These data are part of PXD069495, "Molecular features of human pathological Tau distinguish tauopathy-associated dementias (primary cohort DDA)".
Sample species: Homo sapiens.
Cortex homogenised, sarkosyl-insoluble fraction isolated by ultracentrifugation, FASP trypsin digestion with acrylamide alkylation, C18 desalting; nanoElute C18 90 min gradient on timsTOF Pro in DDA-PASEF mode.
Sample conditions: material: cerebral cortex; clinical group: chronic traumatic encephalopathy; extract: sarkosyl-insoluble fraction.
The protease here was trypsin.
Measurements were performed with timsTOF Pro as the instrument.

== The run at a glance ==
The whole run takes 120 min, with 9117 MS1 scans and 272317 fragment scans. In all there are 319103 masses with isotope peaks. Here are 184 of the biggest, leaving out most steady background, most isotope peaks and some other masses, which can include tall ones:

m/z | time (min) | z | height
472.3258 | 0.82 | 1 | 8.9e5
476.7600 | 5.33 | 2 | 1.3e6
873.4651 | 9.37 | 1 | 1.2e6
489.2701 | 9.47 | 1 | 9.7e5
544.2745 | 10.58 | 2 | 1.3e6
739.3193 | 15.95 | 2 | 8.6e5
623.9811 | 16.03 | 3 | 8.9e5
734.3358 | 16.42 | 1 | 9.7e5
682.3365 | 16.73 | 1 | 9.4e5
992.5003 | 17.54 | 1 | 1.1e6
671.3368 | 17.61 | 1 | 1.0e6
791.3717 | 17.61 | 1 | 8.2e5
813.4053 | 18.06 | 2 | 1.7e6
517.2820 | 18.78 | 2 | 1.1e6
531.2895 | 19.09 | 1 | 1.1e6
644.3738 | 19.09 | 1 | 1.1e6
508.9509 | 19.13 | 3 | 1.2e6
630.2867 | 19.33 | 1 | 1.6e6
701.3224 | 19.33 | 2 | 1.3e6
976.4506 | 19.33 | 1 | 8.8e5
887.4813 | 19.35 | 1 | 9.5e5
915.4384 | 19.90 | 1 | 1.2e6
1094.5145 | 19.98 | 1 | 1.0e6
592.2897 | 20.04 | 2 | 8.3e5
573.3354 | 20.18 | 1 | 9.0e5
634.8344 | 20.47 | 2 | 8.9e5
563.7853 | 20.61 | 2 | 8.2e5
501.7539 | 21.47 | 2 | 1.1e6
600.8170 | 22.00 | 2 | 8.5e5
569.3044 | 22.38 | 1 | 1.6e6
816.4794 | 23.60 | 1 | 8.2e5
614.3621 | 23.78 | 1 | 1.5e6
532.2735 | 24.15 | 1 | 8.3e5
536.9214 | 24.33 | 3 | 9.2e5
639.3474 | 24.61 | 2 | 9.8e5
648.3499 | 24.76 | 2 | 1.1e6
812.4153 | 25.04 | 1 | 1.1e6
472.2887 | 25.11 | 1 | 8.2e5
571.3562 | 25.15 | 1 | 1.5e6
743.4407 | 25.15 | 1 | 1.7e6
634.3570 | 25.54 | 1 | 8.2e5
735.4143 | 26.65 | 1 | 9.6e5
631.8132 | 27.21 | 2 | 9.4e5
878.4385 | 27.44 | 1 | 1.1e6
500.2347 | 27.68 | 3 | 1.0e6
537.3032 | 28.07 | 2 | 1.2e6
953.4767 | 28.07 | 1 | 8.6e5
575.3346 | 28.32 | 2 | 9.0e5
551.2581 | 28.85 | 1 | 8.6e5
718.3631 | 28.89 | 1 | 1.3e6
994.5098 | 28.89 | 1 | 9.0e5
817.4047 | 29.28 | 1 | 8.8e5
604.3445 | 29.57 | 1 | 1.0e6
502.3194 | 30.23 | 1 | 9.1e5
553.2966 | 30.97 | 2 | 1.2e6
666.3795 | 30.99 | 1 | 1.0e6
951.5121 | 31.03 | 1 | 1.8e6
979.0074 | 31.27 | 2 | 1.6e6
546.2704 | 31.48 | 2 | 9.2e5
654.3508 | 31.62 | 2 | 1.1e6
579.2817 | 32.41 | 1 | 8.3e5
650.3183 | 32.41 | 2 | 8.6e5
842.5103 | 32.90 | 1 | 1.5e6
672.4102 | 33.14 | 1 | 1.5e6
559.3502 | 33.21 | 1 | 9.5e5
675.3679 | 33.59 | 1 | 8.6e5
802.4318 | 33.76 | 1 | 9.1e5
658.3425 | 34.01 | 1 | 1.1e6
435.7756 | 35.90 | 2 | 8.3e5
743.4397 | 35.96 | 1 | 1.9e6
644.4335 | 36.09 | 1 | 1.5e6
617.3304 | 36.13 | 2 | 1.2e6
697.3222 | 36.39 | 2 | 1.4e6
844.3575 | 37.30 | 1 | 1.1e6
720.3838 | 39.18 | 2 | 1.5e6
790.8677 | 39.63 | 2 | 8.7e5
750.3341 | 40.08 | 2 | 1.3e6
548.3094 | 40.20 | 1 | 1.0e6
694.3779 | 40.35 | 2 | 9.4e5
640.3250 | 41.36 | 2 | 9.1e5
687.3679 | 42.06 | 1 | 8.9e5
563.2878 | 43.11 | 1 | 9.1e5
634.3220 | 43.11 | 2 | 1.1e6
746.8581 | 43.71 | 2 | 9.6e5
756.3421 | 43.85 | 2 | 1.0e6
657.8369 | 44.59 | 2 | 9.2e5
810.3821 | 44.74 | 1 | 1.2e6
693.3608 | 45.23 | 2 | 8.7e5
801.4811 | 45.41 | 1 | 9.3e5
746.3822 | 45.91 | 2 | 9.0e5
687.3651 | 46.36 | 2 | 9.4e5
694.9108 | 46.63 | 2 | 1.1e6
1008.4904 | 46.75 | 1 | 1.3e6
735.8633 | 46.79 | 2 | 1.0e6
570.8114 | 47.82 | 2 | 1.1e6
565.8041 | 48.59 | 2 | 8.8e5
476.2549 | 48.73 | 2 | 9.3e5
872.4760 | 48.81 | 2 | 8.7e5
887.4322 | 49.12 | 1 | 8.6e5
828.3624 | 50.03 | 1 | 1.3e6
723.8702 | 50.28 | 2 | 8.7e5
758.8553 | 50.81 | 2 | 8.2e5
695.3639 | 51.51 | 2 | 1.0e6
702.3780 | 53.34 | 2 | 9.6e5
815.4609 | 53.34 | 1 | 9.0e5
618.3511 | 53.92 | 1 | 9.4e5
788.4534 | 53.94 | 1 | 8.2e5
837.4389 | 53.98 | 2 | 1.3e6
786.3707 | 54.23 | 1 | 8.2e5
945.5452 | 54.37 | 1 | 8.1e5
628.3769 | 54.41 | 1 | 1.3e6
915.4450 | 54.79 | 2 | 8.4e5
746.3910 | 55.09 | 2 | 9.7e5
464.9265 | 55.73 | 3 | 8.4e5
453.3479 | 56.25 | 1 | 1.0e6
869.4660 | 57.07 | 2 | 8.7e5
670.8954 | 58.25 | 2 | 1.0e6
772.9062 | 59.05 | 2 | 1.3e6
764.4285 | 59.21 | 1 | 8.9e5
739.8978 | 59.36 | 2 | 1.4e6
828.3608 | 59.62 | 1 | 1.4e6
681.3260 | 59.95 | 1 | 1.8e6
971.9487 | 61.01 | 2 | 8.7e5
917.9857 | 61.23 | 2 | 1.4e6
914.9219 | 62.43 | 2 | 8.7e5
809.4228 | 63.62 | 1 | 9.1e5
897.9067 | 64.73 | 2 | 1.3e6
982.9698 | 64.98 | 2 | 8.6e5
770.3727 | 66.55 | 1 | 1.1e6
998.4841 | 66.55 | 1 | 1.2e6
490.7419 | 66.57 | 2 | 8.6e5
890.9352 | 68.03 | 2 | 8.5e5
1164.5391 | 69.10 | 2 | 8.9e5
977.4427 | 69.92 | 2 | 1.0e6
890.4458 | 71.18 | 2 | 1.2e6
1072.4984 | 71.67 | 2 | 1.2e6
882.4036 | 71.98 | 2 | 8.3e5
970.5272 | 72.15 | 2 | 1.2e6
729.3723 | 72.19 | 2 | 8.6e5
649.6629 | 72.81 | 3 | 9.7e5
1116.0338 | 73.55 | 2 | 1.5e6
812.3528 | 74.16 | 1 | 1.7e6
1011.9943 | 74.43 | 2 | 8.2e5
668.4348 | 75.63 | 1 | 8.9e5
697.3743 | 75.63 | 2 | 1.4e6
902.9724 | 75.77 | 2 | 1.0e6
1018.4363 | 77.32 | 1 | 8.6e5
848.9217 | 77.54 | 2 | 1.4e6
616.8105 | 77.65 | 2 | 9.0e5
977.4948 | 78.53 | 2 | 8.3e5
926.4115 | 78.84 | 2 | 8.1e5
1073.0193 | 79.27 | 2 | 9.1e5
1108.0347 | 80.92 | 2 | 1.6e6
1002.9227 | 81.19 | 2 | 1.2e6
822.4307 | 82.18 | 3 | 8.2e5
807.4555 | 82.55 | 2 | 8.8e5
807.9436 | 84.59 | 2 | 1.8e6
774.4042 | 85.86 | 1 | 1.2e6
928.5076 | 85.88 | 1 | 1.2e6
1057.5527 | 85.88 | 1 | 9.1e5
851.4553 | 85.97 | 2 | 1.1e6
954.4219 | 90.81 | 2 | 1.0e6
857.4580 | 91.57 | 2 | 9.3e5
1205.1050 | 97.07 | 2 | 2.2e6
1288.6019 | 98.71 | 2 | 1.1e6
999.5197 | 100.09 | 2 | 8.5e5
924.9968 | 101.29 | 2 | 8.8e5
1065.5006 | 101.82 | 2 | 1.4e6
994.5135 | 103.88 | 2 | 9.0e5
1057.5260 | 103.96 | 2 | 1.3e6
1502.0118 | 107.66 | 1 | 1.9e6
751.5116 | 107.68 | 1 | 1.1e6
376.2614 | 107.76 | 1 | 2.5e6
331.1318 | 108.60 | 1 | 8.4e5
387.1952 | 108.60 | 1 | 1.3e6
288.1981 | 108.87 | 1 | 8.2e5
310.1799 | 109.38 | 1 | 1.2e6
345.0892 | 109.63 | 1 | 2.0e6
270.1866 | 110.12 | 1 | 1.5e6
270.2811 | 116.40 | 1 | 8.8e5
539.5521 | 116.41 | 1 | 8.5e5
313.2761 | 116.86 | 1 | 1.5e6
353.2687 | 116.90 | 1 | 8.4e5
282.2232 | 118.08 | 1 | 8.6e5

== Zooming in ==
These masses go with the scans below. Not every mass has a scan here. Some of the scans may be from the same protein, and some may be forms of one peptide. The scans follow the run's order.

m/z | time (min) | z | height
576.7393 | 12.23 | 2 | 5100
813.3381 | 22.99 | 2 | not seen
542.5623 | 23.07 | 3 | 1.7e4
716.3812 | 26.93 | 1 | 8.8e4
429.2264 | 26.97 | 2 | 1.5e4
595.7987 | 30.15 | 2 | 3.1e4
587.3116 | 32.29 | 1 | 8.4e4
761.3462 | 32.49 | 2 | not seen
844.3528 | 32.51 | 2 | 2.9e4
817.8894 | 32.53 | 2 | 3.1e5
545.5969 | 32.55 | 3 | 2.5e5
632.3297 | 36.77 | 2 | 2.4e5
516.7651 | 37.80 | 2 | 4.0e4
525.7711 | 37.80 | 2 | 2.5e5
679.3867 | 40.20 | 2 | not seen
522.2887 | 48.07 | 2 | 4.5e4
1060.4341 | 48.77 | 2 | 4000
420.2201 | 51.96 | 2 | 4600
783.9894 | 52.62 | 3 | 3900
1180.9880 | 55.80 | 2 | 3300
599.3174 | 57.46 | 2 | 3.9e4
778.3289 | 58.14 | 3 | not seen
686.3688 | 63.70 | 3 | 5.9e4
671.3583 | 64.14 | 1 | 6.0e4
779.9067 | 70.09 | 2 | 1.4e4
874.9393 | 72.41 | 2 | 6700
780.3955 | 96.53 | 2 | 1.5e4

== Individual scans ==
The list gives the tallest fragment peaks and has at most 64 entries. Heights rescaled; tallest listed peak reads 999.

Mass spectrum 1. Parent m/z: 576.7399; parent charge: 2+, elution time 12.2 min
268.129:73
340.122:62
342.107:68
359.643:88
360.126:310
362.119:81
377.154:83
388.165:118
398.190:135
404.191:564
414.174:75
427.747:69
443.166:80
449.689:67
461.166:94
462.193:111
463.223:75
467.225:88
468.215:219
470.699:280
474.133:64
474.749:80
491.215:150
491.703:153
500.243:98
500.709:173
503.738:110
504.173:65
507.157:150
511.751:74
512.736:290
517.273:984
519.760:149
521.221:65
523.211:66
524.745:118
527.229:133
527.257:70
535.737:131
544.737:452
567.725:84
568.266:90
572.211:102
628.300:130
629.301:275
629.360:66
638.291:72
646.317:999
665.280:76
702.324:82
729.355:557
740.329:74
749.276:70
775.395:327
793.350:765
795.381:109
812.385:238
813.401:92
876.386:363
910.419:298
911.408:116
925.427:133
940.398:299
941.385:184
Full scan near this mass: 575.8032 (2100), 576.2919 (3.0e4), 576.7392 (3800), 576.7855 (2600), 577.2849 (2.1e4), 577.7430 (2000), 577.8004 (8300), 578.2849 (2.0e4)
Best hit: [Formyl]-AEMM[Oxidation]ELNDR
Assignment confidence: 90%
Source protein: Glial fibrillary acidic protein (GFAP, P14136)
Identified fragments: {"y3": 404.191, "y4": 517.273, "y5": 646.317, "y6": 793.350, "y8^2+": 527.229, "b3": 360.126, "b4": 507.157, "b6": 749.276, "y4-17": 500.243, "y5-18": 628.300, "y5-17": 629.301, "y6-64": 729.355, "b3-18": 342.107, "precursor-64^2+": 544.737, "precursor-18^2+": 567.725}

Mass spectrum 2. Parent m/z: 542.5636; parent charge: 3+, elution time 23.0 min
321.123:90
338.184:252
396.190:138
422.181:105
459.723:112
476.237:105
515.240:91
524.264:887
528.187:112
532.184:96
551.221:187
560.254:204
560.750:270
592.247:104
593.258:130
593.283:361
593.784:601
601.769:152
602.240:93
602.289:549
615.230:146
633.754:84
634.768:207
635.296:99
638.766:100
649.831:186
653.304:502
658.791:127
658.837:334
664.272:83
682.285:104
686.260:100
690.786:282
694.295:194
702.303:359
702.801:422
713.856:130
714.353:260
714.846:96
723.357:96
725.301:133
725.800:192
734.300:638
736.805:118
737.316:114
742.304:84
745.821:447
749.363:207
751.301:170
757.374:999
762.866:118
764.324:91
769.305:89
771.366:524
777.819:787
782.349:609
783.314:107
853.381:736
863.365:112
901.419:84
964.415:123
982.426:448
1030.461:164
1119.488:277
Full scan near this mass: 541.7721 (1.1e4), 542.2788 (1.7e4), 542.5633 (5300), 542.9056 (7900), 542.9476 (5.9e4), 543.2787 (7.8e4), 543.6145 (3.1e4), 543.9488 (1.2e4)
Best hit: ASSNM[Oxidation]HEAEEWYR
Assignment confidence: 99%
Source protein: Glial fibrillary acidic protein (GFAP, P14136)
Identified fragments: {"y2": 338.184, "y3": 524.264, "y4": 653.304, "y5": 782.349, "y6": 853.381, "y7": 982.426, "y8": 1119.488, "y8^2+": 560.254, "y9^2+": 633.754, "y10^2+": 690.786, "y11^2+": 734.300, "y12^2+": 777.819, "y4-18": 635.296, "y7-18": 964.415, "y9-64^2+": 601.769, "y10-64^2+": 658.791, "y11-64^2+": 702.303, "y11-18^2+": 725.301, "y11-17^2+": 725.800, "y12-64^2+": 745.821, "y12-17^2+": 769.305, "internal NM[Oxidation]HE": 528.187, "y11-64^2+ isotope": 702.801}

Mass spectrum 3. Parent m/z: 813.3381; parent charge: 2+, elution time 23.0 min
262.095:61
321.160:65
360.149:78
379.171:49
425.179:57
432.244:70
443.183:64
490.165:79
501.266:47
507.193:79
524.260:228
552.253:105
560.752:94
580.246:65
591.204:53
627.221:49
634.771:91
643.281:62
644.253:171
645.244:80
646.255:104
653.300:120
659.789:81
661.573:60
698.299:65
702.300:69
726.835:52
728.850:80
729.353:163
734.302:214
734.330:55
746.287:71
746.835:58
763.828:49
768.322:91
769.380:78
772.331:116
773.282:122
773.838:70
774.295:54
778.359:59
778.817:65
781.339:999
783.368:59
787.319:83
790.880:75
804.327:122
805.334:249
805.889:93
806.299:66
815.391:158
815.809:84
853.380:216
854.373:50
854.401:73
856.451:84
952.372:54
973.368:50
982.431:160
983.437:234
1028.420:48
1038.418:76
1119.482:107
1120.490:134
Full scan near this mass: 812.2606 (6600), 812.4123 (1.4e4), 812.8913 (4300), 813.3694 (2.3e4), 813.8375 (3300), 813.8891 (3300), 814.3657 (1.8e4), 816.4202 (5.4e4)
The same neutral mass as scan 2, in a different charge state and at about the same time. Recurring here: that scan's y3, y4, y6, y7, y8 and y11^2+.
Best hit: ASSNM[Oxidation]HEAEEWYR
Assignment confidence: 99%
Source protein: Glial fibrillary acidic protein (GFAP, P14136)
Identified fragments: {"y3": 524.260, "y4": 653.300, "y6": 853.380, "y7": 982.431, "y8": 1119.482, "y11^2+": 734.302, "b4": 360.149, "b5": 507.193, "b6": 644.253, "b7": 773.282, "b9": 973.368, "y2-17": 321.160, "y11-64^2+": 702.300, "b5-17": 490.165, "b6-64": 580.246, "b6-17": 627.221, "precursor-64^2+": 781.339, "precursor-18^2+": 804.327, "y8 isotope": 1120.490}

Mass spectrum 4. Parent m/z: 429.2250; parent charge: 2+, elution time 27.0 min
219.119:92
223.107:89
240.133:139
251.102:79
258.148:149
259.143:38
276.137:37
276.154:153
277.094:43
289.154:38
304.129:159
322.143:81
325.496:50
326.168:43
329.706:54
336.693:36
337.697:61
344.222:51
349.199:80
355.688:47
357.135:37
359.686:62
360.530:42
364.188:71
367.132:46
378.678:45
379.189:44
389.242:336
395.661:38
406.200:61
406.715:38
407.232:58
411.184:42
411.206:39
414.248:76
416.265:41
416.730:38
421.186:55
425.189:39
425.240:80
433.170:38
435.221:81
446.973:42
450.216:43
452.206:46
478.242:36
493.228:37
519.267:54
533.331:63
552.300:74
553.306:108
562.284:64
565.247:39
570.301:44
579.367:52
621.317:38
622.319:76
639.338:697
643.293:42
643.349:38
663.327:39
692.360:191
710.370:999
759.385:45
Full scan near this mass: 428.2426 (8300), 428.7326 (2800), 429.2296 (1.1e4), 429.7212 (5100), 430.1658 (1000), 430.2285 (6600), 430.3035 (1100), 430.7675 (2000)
Best hit: FASYIEK
Assignment confidence: 98%
Source protein: Glial fibrillary acidic protein (GFAP, P14136)
Identified fragments: {"y2": 276.154, "y3": 389.242, "y4": 552.300, "y5": 639.338, "y6": 710.370, "y6^2+": 355.688, "y2-18": 258.148, "y5-18": 621.317, "y6-18": 692.360, "internal SY-28": 223.107, "internal SY": 251.102, "internal SYI": 364.188, "internal ASYI": 435.221, "internal SYIE": 493.228}

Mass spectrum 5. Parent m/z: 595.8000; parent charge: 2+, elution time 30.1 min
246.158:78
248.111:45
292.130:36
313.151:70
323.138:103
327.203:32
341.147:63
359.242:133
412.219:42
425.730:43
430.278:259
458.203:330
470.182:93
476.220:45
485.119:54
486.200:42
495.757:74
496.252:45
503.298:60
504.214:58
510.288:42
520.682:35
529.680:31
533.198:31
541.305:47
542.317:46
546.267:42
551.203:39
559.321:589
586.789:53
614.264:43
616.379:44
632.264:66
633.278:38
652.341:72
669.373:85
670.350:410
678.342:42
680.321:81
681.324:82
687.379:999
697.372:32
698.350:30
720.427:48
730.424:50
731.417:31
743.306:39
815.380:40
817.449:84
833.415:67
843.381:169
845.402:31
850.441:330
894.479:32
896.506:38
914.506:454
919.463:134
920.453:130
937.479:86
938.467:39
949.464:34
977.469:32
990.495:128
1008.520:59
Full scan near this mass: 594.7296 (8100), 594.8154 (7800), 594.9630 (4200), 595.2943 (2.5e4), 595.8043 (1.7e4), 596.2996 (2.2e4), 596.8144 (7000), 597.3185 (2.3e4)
Best hit: [Glu->pyro-Glu]-EAASYQEALAR
Assignment confidence: 75%
Source protein: Glial fibrillary acidic protein (GFAP, P14136), if the peptide is right
Identified fragments: {"y2": 246.158, "y3": 359.242, "y4": 430.278, "y5": 559.321, "y6": 687.379, "y7": 850.441, "y7^2+": 425.730, "y8": 937.479, "y9": 1008.520, "b4": 341.147, "b5": 504.214, "b6": 632.264, "y5-18": 541.305, "y6-18": 669.373, "y6-17": 670.350, "y7-17": 833.415, "y8-18": 919.463, "y8-17": 920.453, "y9-18": 990.495, "y9-18^2+": 495.757, "y9-17^2+": 496.252, "b4-18": 323.138, "b5-18": 486.200, "b6-18": 614.264, "b7-18": 743.306, "a4": 313.151, "precursor-18^2+": 586.789, "internal YQ": 292.130}

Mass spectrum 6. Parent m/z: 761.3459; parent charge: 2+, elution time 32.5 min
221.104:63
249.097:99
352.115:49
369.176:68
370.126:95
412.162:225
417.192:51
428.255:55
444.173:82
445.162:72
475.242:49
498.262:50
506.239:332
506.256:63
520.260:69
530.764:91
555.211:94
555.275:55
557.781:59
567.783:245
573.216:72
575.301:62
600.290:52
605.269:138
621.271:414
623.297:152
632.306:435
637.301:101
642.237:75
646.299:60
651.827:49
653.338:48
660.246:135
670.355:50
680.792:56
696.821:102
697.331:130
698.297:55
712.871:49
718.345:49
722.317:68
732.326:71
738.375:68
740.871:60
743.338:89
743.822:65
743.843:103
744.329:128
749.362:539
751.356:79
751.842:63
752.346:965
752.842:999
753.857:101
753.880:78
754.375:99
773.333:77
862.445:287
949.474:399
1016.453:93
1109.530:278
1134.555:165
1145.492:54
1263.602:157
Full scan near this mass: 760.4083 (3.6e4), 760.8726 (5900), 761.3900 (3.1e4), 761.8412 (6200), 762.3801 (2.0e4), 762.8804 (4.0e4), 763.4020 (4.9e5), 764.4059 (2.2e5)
Best hit: EEEGQSLKDEMAR
Assignment confidence: 99%
Source protein: Glial fibrillary acidic protein (GFAP, P14136)
Identified fragments: {"y4": 506.239, "y5": 621.271, "y6": 749.362, "y7": 862.445, "y8": 949.474, "y8^2+": 475.242, "y10": 1134.555, "y10^2+": 567.783, "y11": 1263.602, "y11^2+": 632.306, "y12^2+": 696.821, "b4": 445.162, "b5": 573.216, "b6": 660.246, "b7": 773.333, "b9": 1016.453, "b10": 1145.492, "y6-17": 732.326, "y9-17^2+": 530.764, "y11-18^2+": 623.297, "b3-18": 370.126, "b5-18": 555.211, "b6-18": 642.237, "precursor-18^2+": 752.346, "precursor-17^2+": 752.842, "internal EEGQ": 444.173}

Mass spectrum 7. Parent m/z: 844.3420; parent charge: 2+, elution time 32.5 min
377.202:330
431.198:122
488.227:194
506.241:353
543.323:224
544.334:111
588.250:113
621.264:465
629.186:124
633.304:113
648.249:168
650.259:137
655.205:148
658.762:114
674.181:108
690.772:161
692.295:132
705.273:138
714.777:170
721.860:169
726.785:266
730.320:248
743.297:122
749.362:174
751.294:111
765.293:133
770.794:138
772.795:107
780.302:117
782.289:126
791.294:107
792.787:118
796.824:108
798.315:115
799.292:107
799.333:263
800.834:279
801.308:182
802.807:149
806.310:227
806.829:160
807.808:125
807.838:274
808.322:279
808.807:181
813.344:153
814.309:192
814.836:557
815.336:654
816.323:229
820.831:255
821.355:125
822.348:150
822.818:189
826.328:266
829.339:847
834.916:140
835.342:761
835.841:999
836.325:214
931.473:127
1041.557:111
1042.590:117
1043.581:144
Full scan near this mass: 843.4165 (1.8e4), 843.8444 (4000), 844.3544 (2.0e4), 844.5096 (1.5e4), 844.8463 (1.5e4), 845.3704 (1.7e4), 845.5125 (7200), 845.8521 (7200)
Best hit: LEEEGQSLKDEMAR + an iron(III) ion in place of three protons (+52.911 Da) (site open)
Assignment confidence: 40%
Source protein: Glial fibrillary acidic protein (GFAP, P14136), if the peptide is right
Identified fragments: {"y3": 377.202, "y4": 506.241, "y5": 621.264, "y6": 749.362, "y11^2+": 658.762, "y4-18": 488.227, "y8-18": 931.473, "y12-17^2+": 714.777, "precursor-18^2+": 835.342, "precursor-17^2+": 835.841}

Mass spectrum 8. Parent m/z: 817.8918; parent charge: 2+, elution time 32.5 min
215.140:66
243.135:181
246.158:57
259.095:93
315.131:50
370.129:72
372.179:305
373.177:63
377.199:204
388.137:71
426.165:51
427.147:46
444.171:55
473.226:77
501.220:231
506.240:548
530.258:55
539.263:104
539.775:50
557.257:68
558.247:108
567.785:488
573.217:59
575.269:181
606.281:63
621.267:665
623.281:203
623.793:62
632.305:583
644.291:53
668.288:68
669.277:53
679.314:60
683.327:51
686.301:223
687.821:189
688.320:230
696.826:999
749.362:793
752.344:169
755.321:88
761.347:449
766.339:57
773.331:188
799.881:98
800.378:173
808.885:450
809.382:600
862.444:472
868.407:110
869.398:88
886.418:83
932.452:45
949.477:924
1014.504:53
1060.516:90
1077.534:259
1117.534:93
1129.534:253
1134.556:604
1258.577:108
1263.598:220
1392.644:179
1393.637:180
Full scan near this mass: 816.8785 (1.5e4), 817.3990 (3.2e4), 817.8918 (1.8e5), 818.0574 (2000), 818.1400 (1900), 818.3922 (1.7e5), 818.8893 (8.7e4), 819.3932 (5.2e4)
Relative to scan 6, the neutral mass is about 113.09 Da heavier. Shared peaks include scan 6's y6, y7, y8, y10, y10^2+, y11, y11^2+ and y12^2+. Shifted by that mass: scan 6's b4 to 558.247 (b5 here), b5 to 686.301 (b6 here), b6 to 773.331 (b7 here), b7 to 886.418 (b8 here), b9 to 1129.534 (b10 here).
Best hit: LEEEGQSLKDEMAR
Assignment confidence: 99%
Source protein: Glial fibrillary acidic protein (GFAP, P14136)
Identified fragments: {"y2": 246.158, "y3": 377.199, "y4": 506.240, "y5": 621.267, "y6": 749.362, "y7": 862.444, "y8": 949.477, "y9": 1077.534, "y9^2+": 539.263, "y10": 1134.556, "y10^2+": 567.785, "y11": 1263.598, "y11^2+": 632.305, "y12": 1392.644, "y12^2+": 696.826, "y13^2+": 761.347, "b2": 243.135, "b3": 372.179, "b4": 501.220, "b5": 558.247, "b6": 686.301, "b7": 773.331, "b8": 886.418, "b9": 1014.504, "b10": 1129.534, "b11": 1258.577, "y8-17": 932.452, "y9-17": 1060.516, "y9-18^2+": 530.258, "y10-17": 1117.534, "y11-17^2+": 623.793, "y12-18^2+": 687.821, "y12-17^2+": 688.320, "y13-18^2+": 752.344, "b6-18": 668.288, "b6-17": 669.277, "b7-18": 755.321, "b8-18": 868.407, "b8-17": 869.398, "a2": 215.140, "a4": 473.226, "precursor-18^2+": 808.885, "precursor-17^2+": 809.382, "internal EGQ": 315.131, "internal EEE": 388.137, "internal EEGQ": 444.171, "y12 isotope": 1393.637}

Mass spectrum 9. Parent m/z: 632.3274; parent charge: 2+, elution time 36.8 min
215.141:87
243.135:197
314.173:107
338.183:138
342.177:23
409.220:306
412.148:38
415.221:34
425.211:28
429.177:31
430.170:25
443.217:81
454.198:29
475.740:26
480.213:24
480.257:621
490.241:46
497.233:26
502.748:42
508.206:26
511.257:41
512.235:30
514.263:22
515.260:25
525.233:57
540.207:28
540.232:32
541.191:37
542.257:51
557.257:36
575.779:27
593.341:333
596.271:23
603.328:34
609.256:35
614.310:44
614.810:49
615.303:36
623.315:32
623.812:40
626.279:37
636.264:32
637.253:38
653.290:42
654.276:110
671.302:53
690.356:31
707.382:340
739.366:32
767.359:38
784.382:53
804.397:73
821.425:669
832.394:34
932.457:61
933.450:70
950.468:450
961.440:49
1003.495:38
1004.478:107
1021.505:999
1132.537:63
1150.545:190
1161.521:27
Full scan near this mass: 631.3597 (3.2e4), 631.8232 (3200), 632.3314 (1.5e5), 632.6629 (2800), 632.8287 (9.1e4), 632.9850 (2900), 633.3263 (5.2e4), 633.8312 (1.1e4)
Best hit: LEAENNLAAYR
Assignment confidence: 99%
Source protein: Glial fibrillary acidic protein (GFAP, P14136)
Identified fragments: {"y2": 338.183, "y3": 409.220, "y4": 480.257, "y5": 593.341, "y6": 707.382, "y7": 821.425, "y8": 950.468, "y8^2+": 475.740, "y9": 1021.505, "y9^2+": 511.257, "y10": 1150.545, "y10^2+": 575.779, "b2": 243.135, "b3": 314.173, "b4": 443.217, "b5": 557.257, "b6": 671.302, "b7": 784.382, "y6-17": 690.356, "y7-17": 804.397, "y8-18": 932.457, "y8-17": 933.450, "y9-18": 1003.495, "y9-17": 1004.478, "y9-17^2+": 502.748, "y10-18": 1132.537, "b4-18": 425.211, "b5-17": 540.232, "b6-18": 653.290, "b6-17": 654.276, "b7-17": 767.359, "a2": 215.141, "a4": 415.221, "precursor-18^2+": 623.315, "precursor-17^2+": 623.812, "internal NNL": 342.177}

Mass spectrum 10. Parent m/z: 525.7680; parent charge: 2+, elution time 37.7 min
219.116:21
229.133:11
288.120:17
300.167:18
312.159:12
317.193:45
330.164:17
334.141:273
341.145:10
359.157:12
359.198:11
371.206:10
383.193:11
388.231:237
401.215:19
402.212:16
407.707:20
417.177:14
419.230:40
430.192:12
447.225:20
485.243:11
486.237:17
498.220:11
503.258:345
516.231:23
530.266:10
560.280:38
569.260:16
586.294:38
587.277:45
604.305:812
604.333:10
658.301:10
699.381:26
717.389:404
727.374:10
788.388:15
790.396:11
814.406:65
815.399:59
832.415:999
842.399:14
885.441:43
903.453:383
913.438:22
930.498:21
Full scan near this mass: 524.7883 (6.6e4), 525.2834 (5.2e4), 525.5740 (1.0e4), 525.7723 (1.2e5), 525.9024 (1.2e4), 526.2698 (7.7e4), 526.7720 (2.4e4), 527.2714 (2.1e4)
Best hit: FADLTDAAAR
Assignment confidence: 99%
Source protein: Glial fibrillary acidic protein (GFAP, P14136)
Identified fragments: {"y3": 317.193, "y4": 388.231, "y5": 503.258, "y6": 604.305, "y7": 717.389, "y7^2+": 359.198, "y8": 832.415, "y9": 903.453, "b3": 334.141, "b4": 447.225, "y3-17": 300.167, "y4-17": 371.206, "y5-18": 485.243, "y6-18": 586.294, "y6-17": 587.277, "y7-18": 699.381, "y8-18": 814.406, "y8-18^2+": 407.707, "y9-18": 885.441, "b5-18": 530.266, "a4": 419.230, "internal TDA": 288.120, "internal DLT": 330.164, "internal TDAA": 359.157}

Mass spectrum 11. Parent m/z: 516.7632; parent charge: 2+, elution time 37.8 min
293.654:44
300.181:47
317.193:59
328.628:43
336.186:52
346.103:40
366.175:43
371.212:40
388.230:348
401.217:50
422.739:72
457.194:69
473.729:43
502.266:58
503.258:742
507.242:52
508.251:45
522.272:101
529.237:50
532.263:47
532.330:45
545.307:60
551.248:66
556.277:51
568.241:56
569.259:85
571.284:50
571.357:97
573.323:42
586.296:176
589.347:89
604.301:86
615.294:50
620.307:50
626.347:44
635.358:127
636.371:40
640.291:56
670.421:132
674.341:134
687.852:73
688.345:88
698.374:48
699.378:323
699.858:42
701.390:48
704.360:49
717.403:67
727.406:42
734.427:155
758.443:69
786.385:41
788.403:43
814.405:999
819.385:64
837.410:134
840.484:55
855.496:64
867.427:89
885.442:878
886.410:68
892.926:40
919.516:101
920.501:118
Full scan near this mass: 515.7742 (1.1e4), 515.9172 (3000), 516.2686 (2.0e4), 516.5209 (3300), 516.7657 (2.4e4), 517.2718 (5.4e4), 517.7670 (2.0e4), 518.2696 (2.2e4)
Best hit: no confident match

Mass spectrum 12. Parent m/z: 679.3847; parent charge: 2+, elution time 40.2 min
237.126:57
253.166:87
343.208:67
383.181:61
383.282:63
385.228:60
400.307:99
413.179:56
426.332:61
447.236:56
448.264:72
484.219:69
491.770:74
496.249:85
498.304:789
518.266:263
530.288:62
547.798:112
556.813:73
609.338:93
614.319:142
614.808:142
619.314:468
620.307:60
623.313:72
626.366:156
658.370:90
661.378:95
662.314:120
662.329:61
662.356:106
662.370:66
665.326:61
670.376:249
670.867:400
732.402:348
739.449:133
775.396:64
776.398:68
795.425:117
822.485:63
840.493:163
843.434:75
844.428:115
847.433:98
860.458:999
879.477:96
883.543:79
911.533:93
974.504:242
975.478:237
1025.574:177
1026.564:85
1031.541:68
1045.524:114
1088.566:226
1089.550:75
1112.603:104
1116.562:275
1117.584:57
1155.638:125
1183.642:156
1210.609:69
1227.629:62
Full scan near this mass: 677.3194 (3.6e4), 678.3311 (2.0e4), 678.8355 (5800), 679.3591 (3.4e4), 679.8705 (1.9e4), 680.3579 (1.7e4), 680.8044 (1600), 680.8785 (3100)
Best hit: LRLDQLTANSAR
Assignment confidence: 99%
Source protein: Glial fibrillary acidic protein (GFAP, P14136)
Identified fragments: {"y4": 447.236, "y5": 518.266, "y6": 619.314, "y7": 732.402, "y8": 860.458, "y9": 975.478, "y10": 1088.566, "b3": 383.282, "b4": 498.304, "b5": 626.366, "b6": 739.449, "b7": 840.493, "b8": 911.533, "b9": 1025.574, "b10": 1112.603, "b10^2+": 556.813, "b11": 1183.642, "y8-17": 843.434, "y11-17": 1227.629, "y11-17^2+": 614.319, "b2-17": 253.166, "b5-17": 609.338, "b7-18": 822.485, "b10-18^2+": 547.798, "precursor-18^2+": 670.376, "precursor-17^2+": 670.867}

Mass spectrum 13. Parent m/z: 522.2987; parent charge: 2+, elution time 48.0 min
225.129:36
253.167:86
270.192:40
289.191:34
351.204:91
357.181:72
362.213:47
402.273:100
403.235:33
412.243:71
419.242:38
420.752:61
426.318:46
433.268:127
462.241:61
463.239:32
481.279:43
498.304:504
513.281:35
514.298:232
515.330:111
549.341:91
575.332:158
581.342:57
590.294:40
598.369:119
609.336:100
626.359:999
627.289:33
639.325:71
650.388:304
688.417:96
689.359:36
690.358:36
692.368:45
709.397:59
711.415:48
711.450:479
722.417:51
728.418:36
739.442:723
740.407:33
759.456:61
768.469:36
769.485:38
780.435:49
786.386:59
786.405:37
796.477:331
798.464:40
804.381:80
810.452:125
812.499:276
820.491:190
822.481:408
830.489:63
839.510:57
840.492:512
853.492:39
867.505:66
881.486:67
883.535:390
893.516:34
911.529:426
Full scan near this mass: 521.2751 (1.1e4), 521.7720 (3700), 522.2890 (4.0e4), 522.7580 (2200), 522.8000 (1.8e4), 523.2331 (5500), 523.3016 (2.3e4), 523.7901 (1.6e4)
Compared with scan 12, this peptide measures about 314.17 Da lighter. Recurring here: scan 12's b4, b5, b6, b7 and b8.
Best hit: LRLDQLTAN
Assignment confidence: 99%
Source protein: Glial fibrillary acidic protein (GFAP, P14136)
Identified fragments: {"b2": 270.192, "b4": 498.304, "b5": 626.359, "b6": 739.442, "b7": 840.492, "b7^2+": 420.752, "b8": 911.529, "b2-17": 253.167, "b4-17": 481.279, "b5-17": 609.336, "b6-17": 722.417, "b7-18": 822.481, "b7-17^2+": 412.243, "b8-18": 893.516, "a5": 598.369, "a6": 711.450, "a7": 812.499, "a8": 883.535, "precursor-18^2+": 513.281}

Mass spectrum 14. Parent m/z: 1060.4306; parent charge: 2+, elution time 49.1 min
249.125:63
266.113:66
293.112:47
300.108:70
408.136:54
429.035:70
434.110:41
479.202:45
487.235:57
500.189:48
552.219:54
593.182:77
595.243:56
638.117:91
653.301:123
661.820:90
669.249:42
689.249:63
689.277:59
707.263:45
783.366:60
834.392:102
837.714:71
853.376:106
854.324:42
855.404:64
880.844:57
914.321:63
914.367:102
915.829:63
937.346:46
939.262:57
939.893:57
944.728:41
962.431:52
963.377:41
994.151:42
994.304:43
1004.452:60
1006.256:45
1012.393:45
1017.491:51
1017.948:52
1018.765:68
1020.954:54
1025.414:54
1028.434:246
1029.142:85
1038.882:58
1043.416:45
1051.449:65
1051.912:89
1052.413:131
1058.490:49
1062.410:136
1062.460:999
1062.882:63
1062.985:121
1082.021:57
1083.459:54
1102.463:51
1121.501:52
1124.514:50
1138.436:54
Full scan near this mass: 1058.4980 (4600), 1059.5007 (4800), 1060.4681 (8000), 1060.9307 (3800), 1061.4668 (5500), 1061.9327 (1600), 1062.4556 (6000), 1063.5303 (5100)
Best hit: YEAM[Oxidation]ASSNMHEAEEWYR
Assignment confidence: 35%
Could also be: YEAMASSNM[Oxidation]HEAEEWYR - 20%
Same sequence; the site is what is uncertain.
Source protein: Glial fibrillary acidic protein (GFAP, P14136), if the peptide is right
Identified fragments (first sequence): {"y4": 653.301, "y6": 853.376, "y15^2+": 914.367, "b2": 293.112, "b6": 669.249, "b10": 1138.436, "y8-17": 1102.463, "precursor-17^2+": 1051.912, "precursor-17^2+ isotope": 1052.413}

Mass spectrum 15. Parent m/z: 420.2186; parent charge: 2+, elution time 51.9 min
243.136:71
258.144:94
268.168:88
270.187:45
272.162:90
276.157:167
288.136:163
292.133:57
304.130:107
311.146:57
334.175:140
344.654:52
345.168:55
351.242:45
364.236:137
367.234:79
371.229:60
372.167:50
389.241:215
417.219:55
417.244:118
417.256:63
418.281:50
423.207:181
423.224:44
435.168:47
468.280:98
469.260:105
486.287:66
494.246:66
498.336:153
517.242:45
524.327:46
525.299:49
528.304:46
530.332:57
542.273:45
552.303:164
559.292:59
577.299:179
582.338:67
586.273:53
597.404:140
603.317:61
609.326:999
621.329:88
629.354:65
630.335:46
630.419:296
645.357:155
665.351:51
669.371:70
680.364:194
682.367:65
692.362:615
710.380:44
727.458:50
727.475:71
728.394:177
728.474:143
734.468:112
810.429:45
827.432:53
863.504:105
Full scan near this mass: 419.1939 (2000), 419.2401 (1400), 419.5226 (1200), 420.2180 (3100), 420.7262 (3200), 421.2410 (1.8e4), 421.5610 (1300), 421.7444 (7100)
Against scan 4, the neutral mass is about 18.01 Da lighter. Recurring here: scan 4's y2, y3 and y4. Moved by the same mass: that scan's y5 to 621.329, y6 to 692.362.
Best hit: FAS[Dehydrated]YIEK
Assignment confidence: 90%
Source protein: Glial fibrillary acidic protein (GFAP, P14136)
Identified fragments: {"y2": 276.157, "y3": 389.241, "y4": 552.303, "y5": 621.329, "y6": 692.362, "b3": 288.136, "y2-18": 258.144, "y3-18": 371.229, "y5-18": 603.317, "internal AS[Dehydrated]Y": 304.130}

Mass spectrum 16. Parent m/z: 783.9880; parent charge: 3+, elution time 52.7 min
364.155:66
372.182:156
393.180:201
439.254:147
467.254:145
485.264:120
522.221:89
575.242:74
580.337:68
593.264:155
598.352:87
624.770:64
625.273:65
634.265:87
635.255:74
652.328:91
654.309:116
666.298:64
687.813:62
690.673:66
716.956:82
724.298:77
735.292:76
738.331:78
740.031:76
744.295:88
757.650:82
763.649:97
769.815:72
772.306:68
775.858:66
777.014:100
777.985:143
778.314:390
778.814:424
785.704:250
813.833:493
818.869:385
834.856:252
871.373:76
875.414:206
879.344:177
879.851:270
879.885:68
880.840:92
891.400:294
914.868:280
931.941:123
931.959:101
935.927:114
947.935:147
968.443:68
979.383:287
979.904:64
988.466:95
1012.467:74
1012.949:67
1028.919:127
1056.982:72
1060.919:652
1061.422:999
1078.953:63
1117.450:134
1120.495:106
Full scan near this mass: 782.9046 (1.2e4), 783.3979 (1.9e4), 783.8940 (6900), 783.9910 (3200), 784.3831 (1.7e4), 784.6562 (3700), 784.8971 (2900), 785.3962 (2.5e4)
Best hit: TQYEAMASSN[Deamidated]M[Oxidation]HEAEEWYR
Assignment confidence: 40%
Source protein: Glial fibrillary acidic protein (GFAP, P14136), if the peptide is right
Identified fragments: {"y12^2+": 778.314, "y13^2+": 813.833, "y14^2+": 879.344, "y15^2+": 914.868, "y16^2+": 979.383, "y17^2+": 1060.919, "b3": 393.180, "b4": 522.221, "b5": 593.264, "b6": 724.298, "y9-18^2+": 624.770, "y17-64^2+": 1028.919, "b5-18": 575.242, "precursor-18^3+": 777.985, "y9-18^2+ isotope": 625.273, "y12^2+ isotope": 778.814, "y14^2+ isotope": 879.851, "y17^2+ isotope": 1061.422}

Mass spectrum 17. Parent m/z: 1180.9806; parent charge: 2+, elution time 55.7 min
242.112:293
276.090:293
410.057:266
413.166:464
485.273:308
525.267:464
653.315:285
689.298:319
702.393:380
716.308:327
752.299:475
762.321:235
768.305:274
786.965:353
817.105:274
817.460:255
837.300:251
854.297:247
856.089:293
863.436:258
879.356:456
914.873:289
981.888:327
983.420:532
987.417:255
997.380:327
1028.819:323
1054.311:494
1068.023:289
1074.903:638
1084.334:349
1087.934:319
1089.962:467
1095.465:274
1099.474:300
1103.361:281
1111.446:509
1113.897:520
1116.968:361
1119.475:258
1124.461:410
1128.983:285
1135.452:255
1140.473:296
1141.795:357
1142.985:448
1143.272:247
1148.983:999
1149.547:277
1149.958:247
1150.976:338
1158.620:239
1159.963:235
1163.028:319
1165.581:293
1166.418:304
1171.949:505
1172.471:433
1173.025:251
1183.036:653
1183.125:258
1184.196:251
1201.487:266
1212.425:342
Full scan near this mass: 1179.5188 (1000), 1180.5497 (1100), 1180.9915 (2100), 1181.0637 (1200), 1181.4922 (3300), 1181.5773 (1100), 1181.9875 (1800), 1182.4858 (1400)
Best hit: not identified

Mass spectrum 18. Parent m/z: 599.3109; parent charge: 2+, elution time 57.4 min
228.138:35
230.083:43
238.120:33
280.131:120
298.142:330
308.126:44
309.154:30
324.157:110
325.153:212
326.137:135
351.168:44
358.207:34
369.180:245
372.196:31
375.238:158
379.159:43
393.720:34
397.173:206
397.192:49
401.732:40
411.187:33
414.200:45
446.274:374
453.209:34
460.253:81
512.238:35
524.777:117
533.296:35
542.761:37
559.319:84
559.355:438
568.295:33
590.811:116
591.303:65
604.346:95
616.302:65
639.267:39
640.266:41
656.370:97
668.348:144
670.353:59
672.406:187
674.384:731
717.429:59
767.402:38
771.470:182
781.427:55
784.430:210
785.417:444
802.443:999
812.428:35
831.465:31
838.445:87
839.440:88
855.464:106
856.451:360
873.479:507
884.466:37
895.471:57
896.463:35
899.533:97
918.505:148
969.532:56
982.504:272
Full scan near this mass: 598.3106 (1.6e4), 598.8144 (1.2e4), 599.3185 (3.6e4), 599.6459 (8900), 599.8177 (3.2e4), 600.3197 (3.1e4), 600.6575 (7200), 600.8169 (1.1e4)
Best hit: D[Dehydrated]NLAQDLATVR
Assignment confidence: 85%
Source protein: Glial fibrillary acidic protein (GFAP, P14136)
Identified fragments: {"y3": 375.238, "y4": 446.274, "y5": 559.355, "y6": 674.384, "y7": 802.443, "y7^2+": 401.732, "y8": 873.479, "b3": 325.153, "b6": 639.267, "y3-17": 358.207, "y6-18": 656.370, "y7-18": 784.430, "y7-17": 785.417, "y8-18": 855.464, "y8-17": 856.451, "y9-17": 969.532, "b3-17": 308.126, "b4-17": 379.159, "precursor-17^2+": 590.811}

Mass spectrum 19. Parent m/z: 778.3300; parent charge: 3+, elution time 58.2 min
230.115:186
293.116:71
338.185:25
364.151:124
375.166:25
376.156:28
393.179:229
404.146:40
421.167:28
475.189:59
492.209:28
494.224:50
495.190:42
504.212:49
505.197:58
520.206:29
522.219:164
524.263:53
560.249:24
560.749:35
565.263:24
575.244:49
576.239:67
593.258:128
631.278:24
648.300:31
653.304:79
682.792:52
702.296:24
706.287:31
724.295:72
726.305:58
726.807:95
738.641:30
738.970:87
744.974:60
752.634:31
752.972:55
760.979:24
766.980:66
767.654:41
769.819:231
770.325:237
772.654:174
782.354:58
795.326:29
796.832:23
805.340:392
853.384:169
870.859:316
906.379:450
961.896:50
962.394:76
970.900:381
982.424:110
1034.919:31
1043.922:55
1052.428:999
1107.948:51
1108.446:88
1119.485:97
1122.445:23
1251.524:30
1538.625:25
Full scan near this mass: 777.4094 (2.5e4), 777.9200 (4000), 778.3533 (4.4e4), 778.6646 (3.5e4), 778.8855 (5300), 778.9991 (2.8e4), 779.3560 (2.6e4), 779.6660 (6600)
Relative to scan 2, this peptide measures about 707.30 Da heavier. The peaks in common include that scan's y2, y3, y4, y5, y6, y7, y8 and y8^2+.
Best hit: TQYEAMASSNMHEAEEWYR
Assignment confidence: 99%
Source protein: Glial fibrillary acidic protein (GFAP, P14136)
Identified fragments: {"y2": 338.185, "y3": 524.263, "y4": 653.304, "y5": 782.354, "y6": 853.384, "y7": 982.424, "y8": 1119.485, "y8^2+": 560.249, "y10^2+": 682.792, "y11^2+": 726.305, "y12": 1538.625, "y12^2+": 769.819, "y13^2+": 805.340, "y14^2+": 870.859, "y15^2+": 906.379, "y16^2+": 970.900, "y17^2+": 1052.428, "b2": 230.115, "b3": 393.179, "b4": 522.219, "b5": 593.258, "b6": 724.295, "b7": 795.326, "y13-17^2+": 796.832, "y16-18^2+": 961.896, "y16-17^2+": 962.394, "y17-17^2+": 1043.922, "y18-17^2+": 1107.948, "b3-18": 375.166, "b3-17": 376.156, "b4-18": 504.212, "b4-17": 505.197, "b5-18": 575.244, "b5-17": 576.239, "b6-18": 706.287, "a4": 494.224, "a5": 565.263, "precursor-17^3+": 772.654, "internal YE": 293.116, "internal YEA": 364.151, "internal QYEA": 492.209, "internal YEAM": 495.190, "y11^2+ isotope": 726.807, "y12^2+ isotope": 770.325, "y18-17^2+ isotope": 1108.446}

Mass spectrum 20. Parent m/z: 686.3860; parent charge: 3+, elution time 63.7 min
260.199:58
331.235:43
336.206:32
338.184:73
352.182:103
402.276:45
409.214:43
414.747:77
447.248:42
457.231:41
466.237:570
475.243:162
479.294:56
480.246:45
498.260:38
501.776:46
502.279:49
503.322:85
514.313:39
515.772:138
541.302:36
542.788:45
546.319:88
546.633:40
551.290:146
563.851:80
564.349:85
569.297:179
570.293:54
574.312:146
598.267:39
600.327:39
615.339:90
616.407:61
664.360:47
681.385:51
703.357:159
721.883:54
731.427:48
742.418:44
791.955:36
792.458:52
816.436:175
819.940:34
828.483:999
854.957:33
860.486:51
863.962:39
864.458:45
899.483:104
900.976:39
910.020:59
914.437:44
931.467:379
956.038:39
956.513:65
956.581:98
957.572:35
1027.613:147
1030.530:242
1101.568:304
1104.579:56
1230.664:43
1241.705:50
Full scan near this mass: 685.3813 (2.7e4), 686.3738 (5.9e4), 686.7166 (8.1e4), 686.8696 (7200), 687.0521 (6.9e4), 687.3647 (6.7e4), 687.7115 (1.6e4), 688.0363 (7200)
Best hit: unidentified

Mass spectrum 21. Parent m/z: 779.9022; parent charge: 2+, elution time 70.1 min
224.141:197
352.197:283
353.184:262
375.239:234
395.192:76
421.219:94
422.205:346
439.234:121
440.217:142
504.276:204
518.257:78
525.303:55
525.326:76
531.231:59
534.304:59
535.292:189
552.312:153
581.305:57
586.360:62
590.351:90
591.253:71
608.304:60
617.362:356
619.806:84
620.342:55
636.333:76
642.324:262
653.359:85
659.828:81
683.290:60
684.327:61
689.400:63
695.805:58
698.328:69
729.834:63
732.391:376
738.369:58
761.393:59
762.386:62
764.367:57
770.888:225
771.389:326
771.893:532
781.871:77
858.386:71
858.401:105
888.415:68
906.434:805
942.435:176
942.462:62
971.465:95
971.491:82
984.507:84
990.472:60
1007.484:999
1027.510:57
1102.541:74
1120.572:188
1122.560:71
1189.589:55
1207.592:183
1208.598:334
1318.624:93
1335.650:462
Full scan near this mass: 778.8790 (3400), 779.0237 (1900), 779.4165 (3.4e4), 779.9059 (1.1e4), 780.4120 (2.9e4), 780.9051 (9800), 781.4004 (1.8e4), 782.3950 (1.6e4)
Best hit: no peptide assigned

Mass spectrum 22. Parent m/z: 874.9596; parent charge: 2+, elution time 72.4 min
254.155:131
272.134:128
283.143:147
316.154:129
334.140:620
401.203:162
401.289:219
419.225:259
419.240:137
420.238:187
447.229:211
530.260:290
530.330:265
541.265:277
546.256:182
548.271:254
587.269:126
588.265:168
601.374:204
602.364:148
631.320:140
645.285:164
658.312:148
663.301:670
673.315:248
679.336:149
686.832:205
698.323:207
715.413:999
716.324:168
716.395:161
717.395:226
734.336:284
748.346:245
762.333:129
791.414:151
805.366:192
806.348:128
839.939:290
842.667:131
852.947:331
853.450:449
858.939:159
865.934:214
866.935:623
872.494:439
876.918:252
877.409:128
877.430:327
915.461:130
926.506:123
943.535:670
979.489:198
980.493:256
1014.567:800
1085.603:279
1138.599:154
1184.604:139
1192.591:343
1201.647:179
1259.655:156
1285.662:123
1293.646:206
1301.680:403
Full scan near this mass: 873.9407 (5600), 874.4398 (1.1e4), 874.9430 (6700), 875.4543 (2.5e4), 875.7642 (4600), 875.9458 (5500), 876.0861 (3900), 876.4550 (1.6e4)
Best hit: FADLTDAAARN[Deamidated]AELLR isolated at M+1
Assignment confidence: 90%
Source protein: Glial fibrillary acidic protein (GFAP, P14136)
Identified fragments: {"y3": 401.289, "y4": 530.330, "y5": 601.374, "y6": 716.395, "y7": 872.494, "y8": 943.535, "y9": 1014.567, "y10": 1085.603, "y12": 1301.680, "b3": 334.140, "b4": 447.229, "b5": 548.271, "b6": 663.301, "b7": 734.336, "b8": 805.366, "y8-17": 926.506, "b5-18": 530.260, "b6-18": 645.285, "b7-18": 716.324, "precursor-17^2+": 865.934, "internal RN[Deamidated]": 272.134, "internal ADLT": 401.203, "y6 isotope": 717.395}

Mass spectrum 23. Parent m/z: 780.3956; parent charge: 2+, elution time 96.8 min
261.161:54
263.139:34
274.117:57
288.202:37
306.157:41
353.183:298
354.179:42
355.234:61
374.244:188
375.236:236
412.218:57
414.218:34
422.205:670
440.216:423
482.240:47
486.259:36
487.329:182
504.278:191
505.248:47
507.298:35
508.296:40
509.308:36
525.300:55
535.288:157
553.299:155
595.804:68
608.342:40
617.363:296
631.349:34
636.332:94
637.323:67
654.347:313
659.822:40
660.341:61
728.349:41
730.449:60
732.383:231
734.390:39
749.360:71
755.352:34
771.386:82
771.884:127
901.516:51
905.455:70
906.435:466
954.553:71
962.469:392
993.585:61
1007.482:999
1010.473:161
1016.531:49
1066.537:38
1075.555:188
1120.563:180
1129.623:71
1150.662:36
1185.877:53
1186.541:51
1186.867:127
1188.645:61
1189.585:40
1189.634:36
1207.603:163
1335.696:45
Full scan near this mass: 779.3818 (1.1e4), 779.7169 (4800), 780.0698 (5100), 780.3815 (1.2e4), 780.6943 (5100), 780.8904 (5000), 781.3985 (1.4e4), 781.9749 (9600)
Best hit: [Gln->pyro-Glu]-QLQSLTC[Propionamide]DLESLR
Assignment confidence: 99%
Source protein: Glial fibrillary acidic protein (GFAP, P14136)
Identified fragments: {"y2": 288.202, "y3": 375.236, "y4": 504.278, "y5": 617.363, "y6": 732.383, "y7": 906.435, "y8": 1007.482, "y9": 1120.563, "y10": 1207.603, "b3": 353.183, "b4": 440.216, "b5": 553.299, "b6": 654.347, "y10-18": 1189.585, "y11-17^2+": 659.822, "b4-18": 422.205, "b5-18": 535.288, "b6-18": 636.332, "b6-17": 637.323, "a4": 412.218, "a5": 525.300, "precursor-18^2+": 771.386, "precursor-17^2+": 771.884}

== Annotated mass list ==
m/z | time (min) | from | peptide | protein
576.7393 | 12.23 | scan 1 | [Formyl]-AEMM[Oxidation]ELNDR | GFAP
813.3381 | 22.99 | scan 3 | ASSNM[Oxidation]HEAEEWYR | GFAP
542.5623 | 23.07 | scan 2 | ASSNM[Oxidation]HEAEEWYR | GFAP
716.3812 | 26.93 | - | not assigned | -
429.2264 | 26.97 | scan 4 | FASYIEK | GFAP
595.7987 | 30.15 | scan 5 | [Glu->pyro-Glu]-EAASYQEALAR (uncertain) | GFAP, if the peptide is right
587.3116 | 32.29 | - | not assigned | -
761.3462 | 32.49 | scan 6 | EEEGQSLKDEMAR | GFAP
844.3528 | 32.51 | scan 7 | LEEEGQSLKDEMAR, carrying an iron(III) ion in place of three protons (+52.911 Da) at an undetermined site (only a guess) | GFAP, if the peptide is right
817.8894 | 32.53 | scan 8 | LEEEGQSLKDEMAR | GFAP
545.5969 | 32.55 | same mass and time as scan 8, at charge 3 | LEEEGQSLKDEMAR | GFAP
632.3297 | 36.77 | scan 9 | LEAENNLAAYR | GFAP
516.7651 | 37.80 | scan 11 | not assigned | -
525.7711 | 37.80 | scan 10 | FADLTDAAAR | GFAP
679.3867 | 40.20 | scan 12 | LRLDQLTANSAR | GFAP
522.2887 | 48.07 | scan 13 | LRLDQLTAN | GFAP
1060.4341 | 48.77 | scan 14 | YEAM[Oxidation]ASSNMHEAEEWYR (only a guess) | GFAP, if the peptide is right
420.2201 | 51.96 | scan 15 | FAS[Dehydrated]YIEK | GFAP
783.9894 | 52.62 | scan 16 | TQYEAMASSN[Deamidated]M[Oxidation]HEAEEWYR (only a guess) | GFAP, if the peptide is right
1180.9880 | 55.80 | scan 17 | not assigned | -
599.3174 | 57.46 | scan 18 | D[Dehydrated]NLAQDLATVR | GFAP
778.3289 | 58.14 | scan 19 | TQYEAMASSNMHEAEEWYR | GFAP
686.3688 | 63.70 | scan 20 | not assigned | -
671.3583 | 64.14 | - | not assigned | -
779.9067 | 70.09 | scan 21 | not assigned | -
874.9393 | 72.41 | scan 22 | FADLTDAAARN[Deamidated]AELLR isolated at M+1 | GFAP
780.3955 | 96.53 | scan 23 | [Gln->pyro-Glu]-QLQSLTC[Propionamide]DLESLR | GFAP

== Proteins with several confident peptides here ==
- Scans 1, 2, 3, 4, 6, 8, 9, 10, 12, 13, 15, 18, 19, 22 and 23: 13 peptides of Glial fibrillary acidic protein (GFAP, P14136). These scans cover residues 71-86, 125-136, 142-152, 163-173, 240-258, 261-276, 288-300 and 331-344 of its 432 residues. Scans 5, 7, 14 and 16 may belong here too.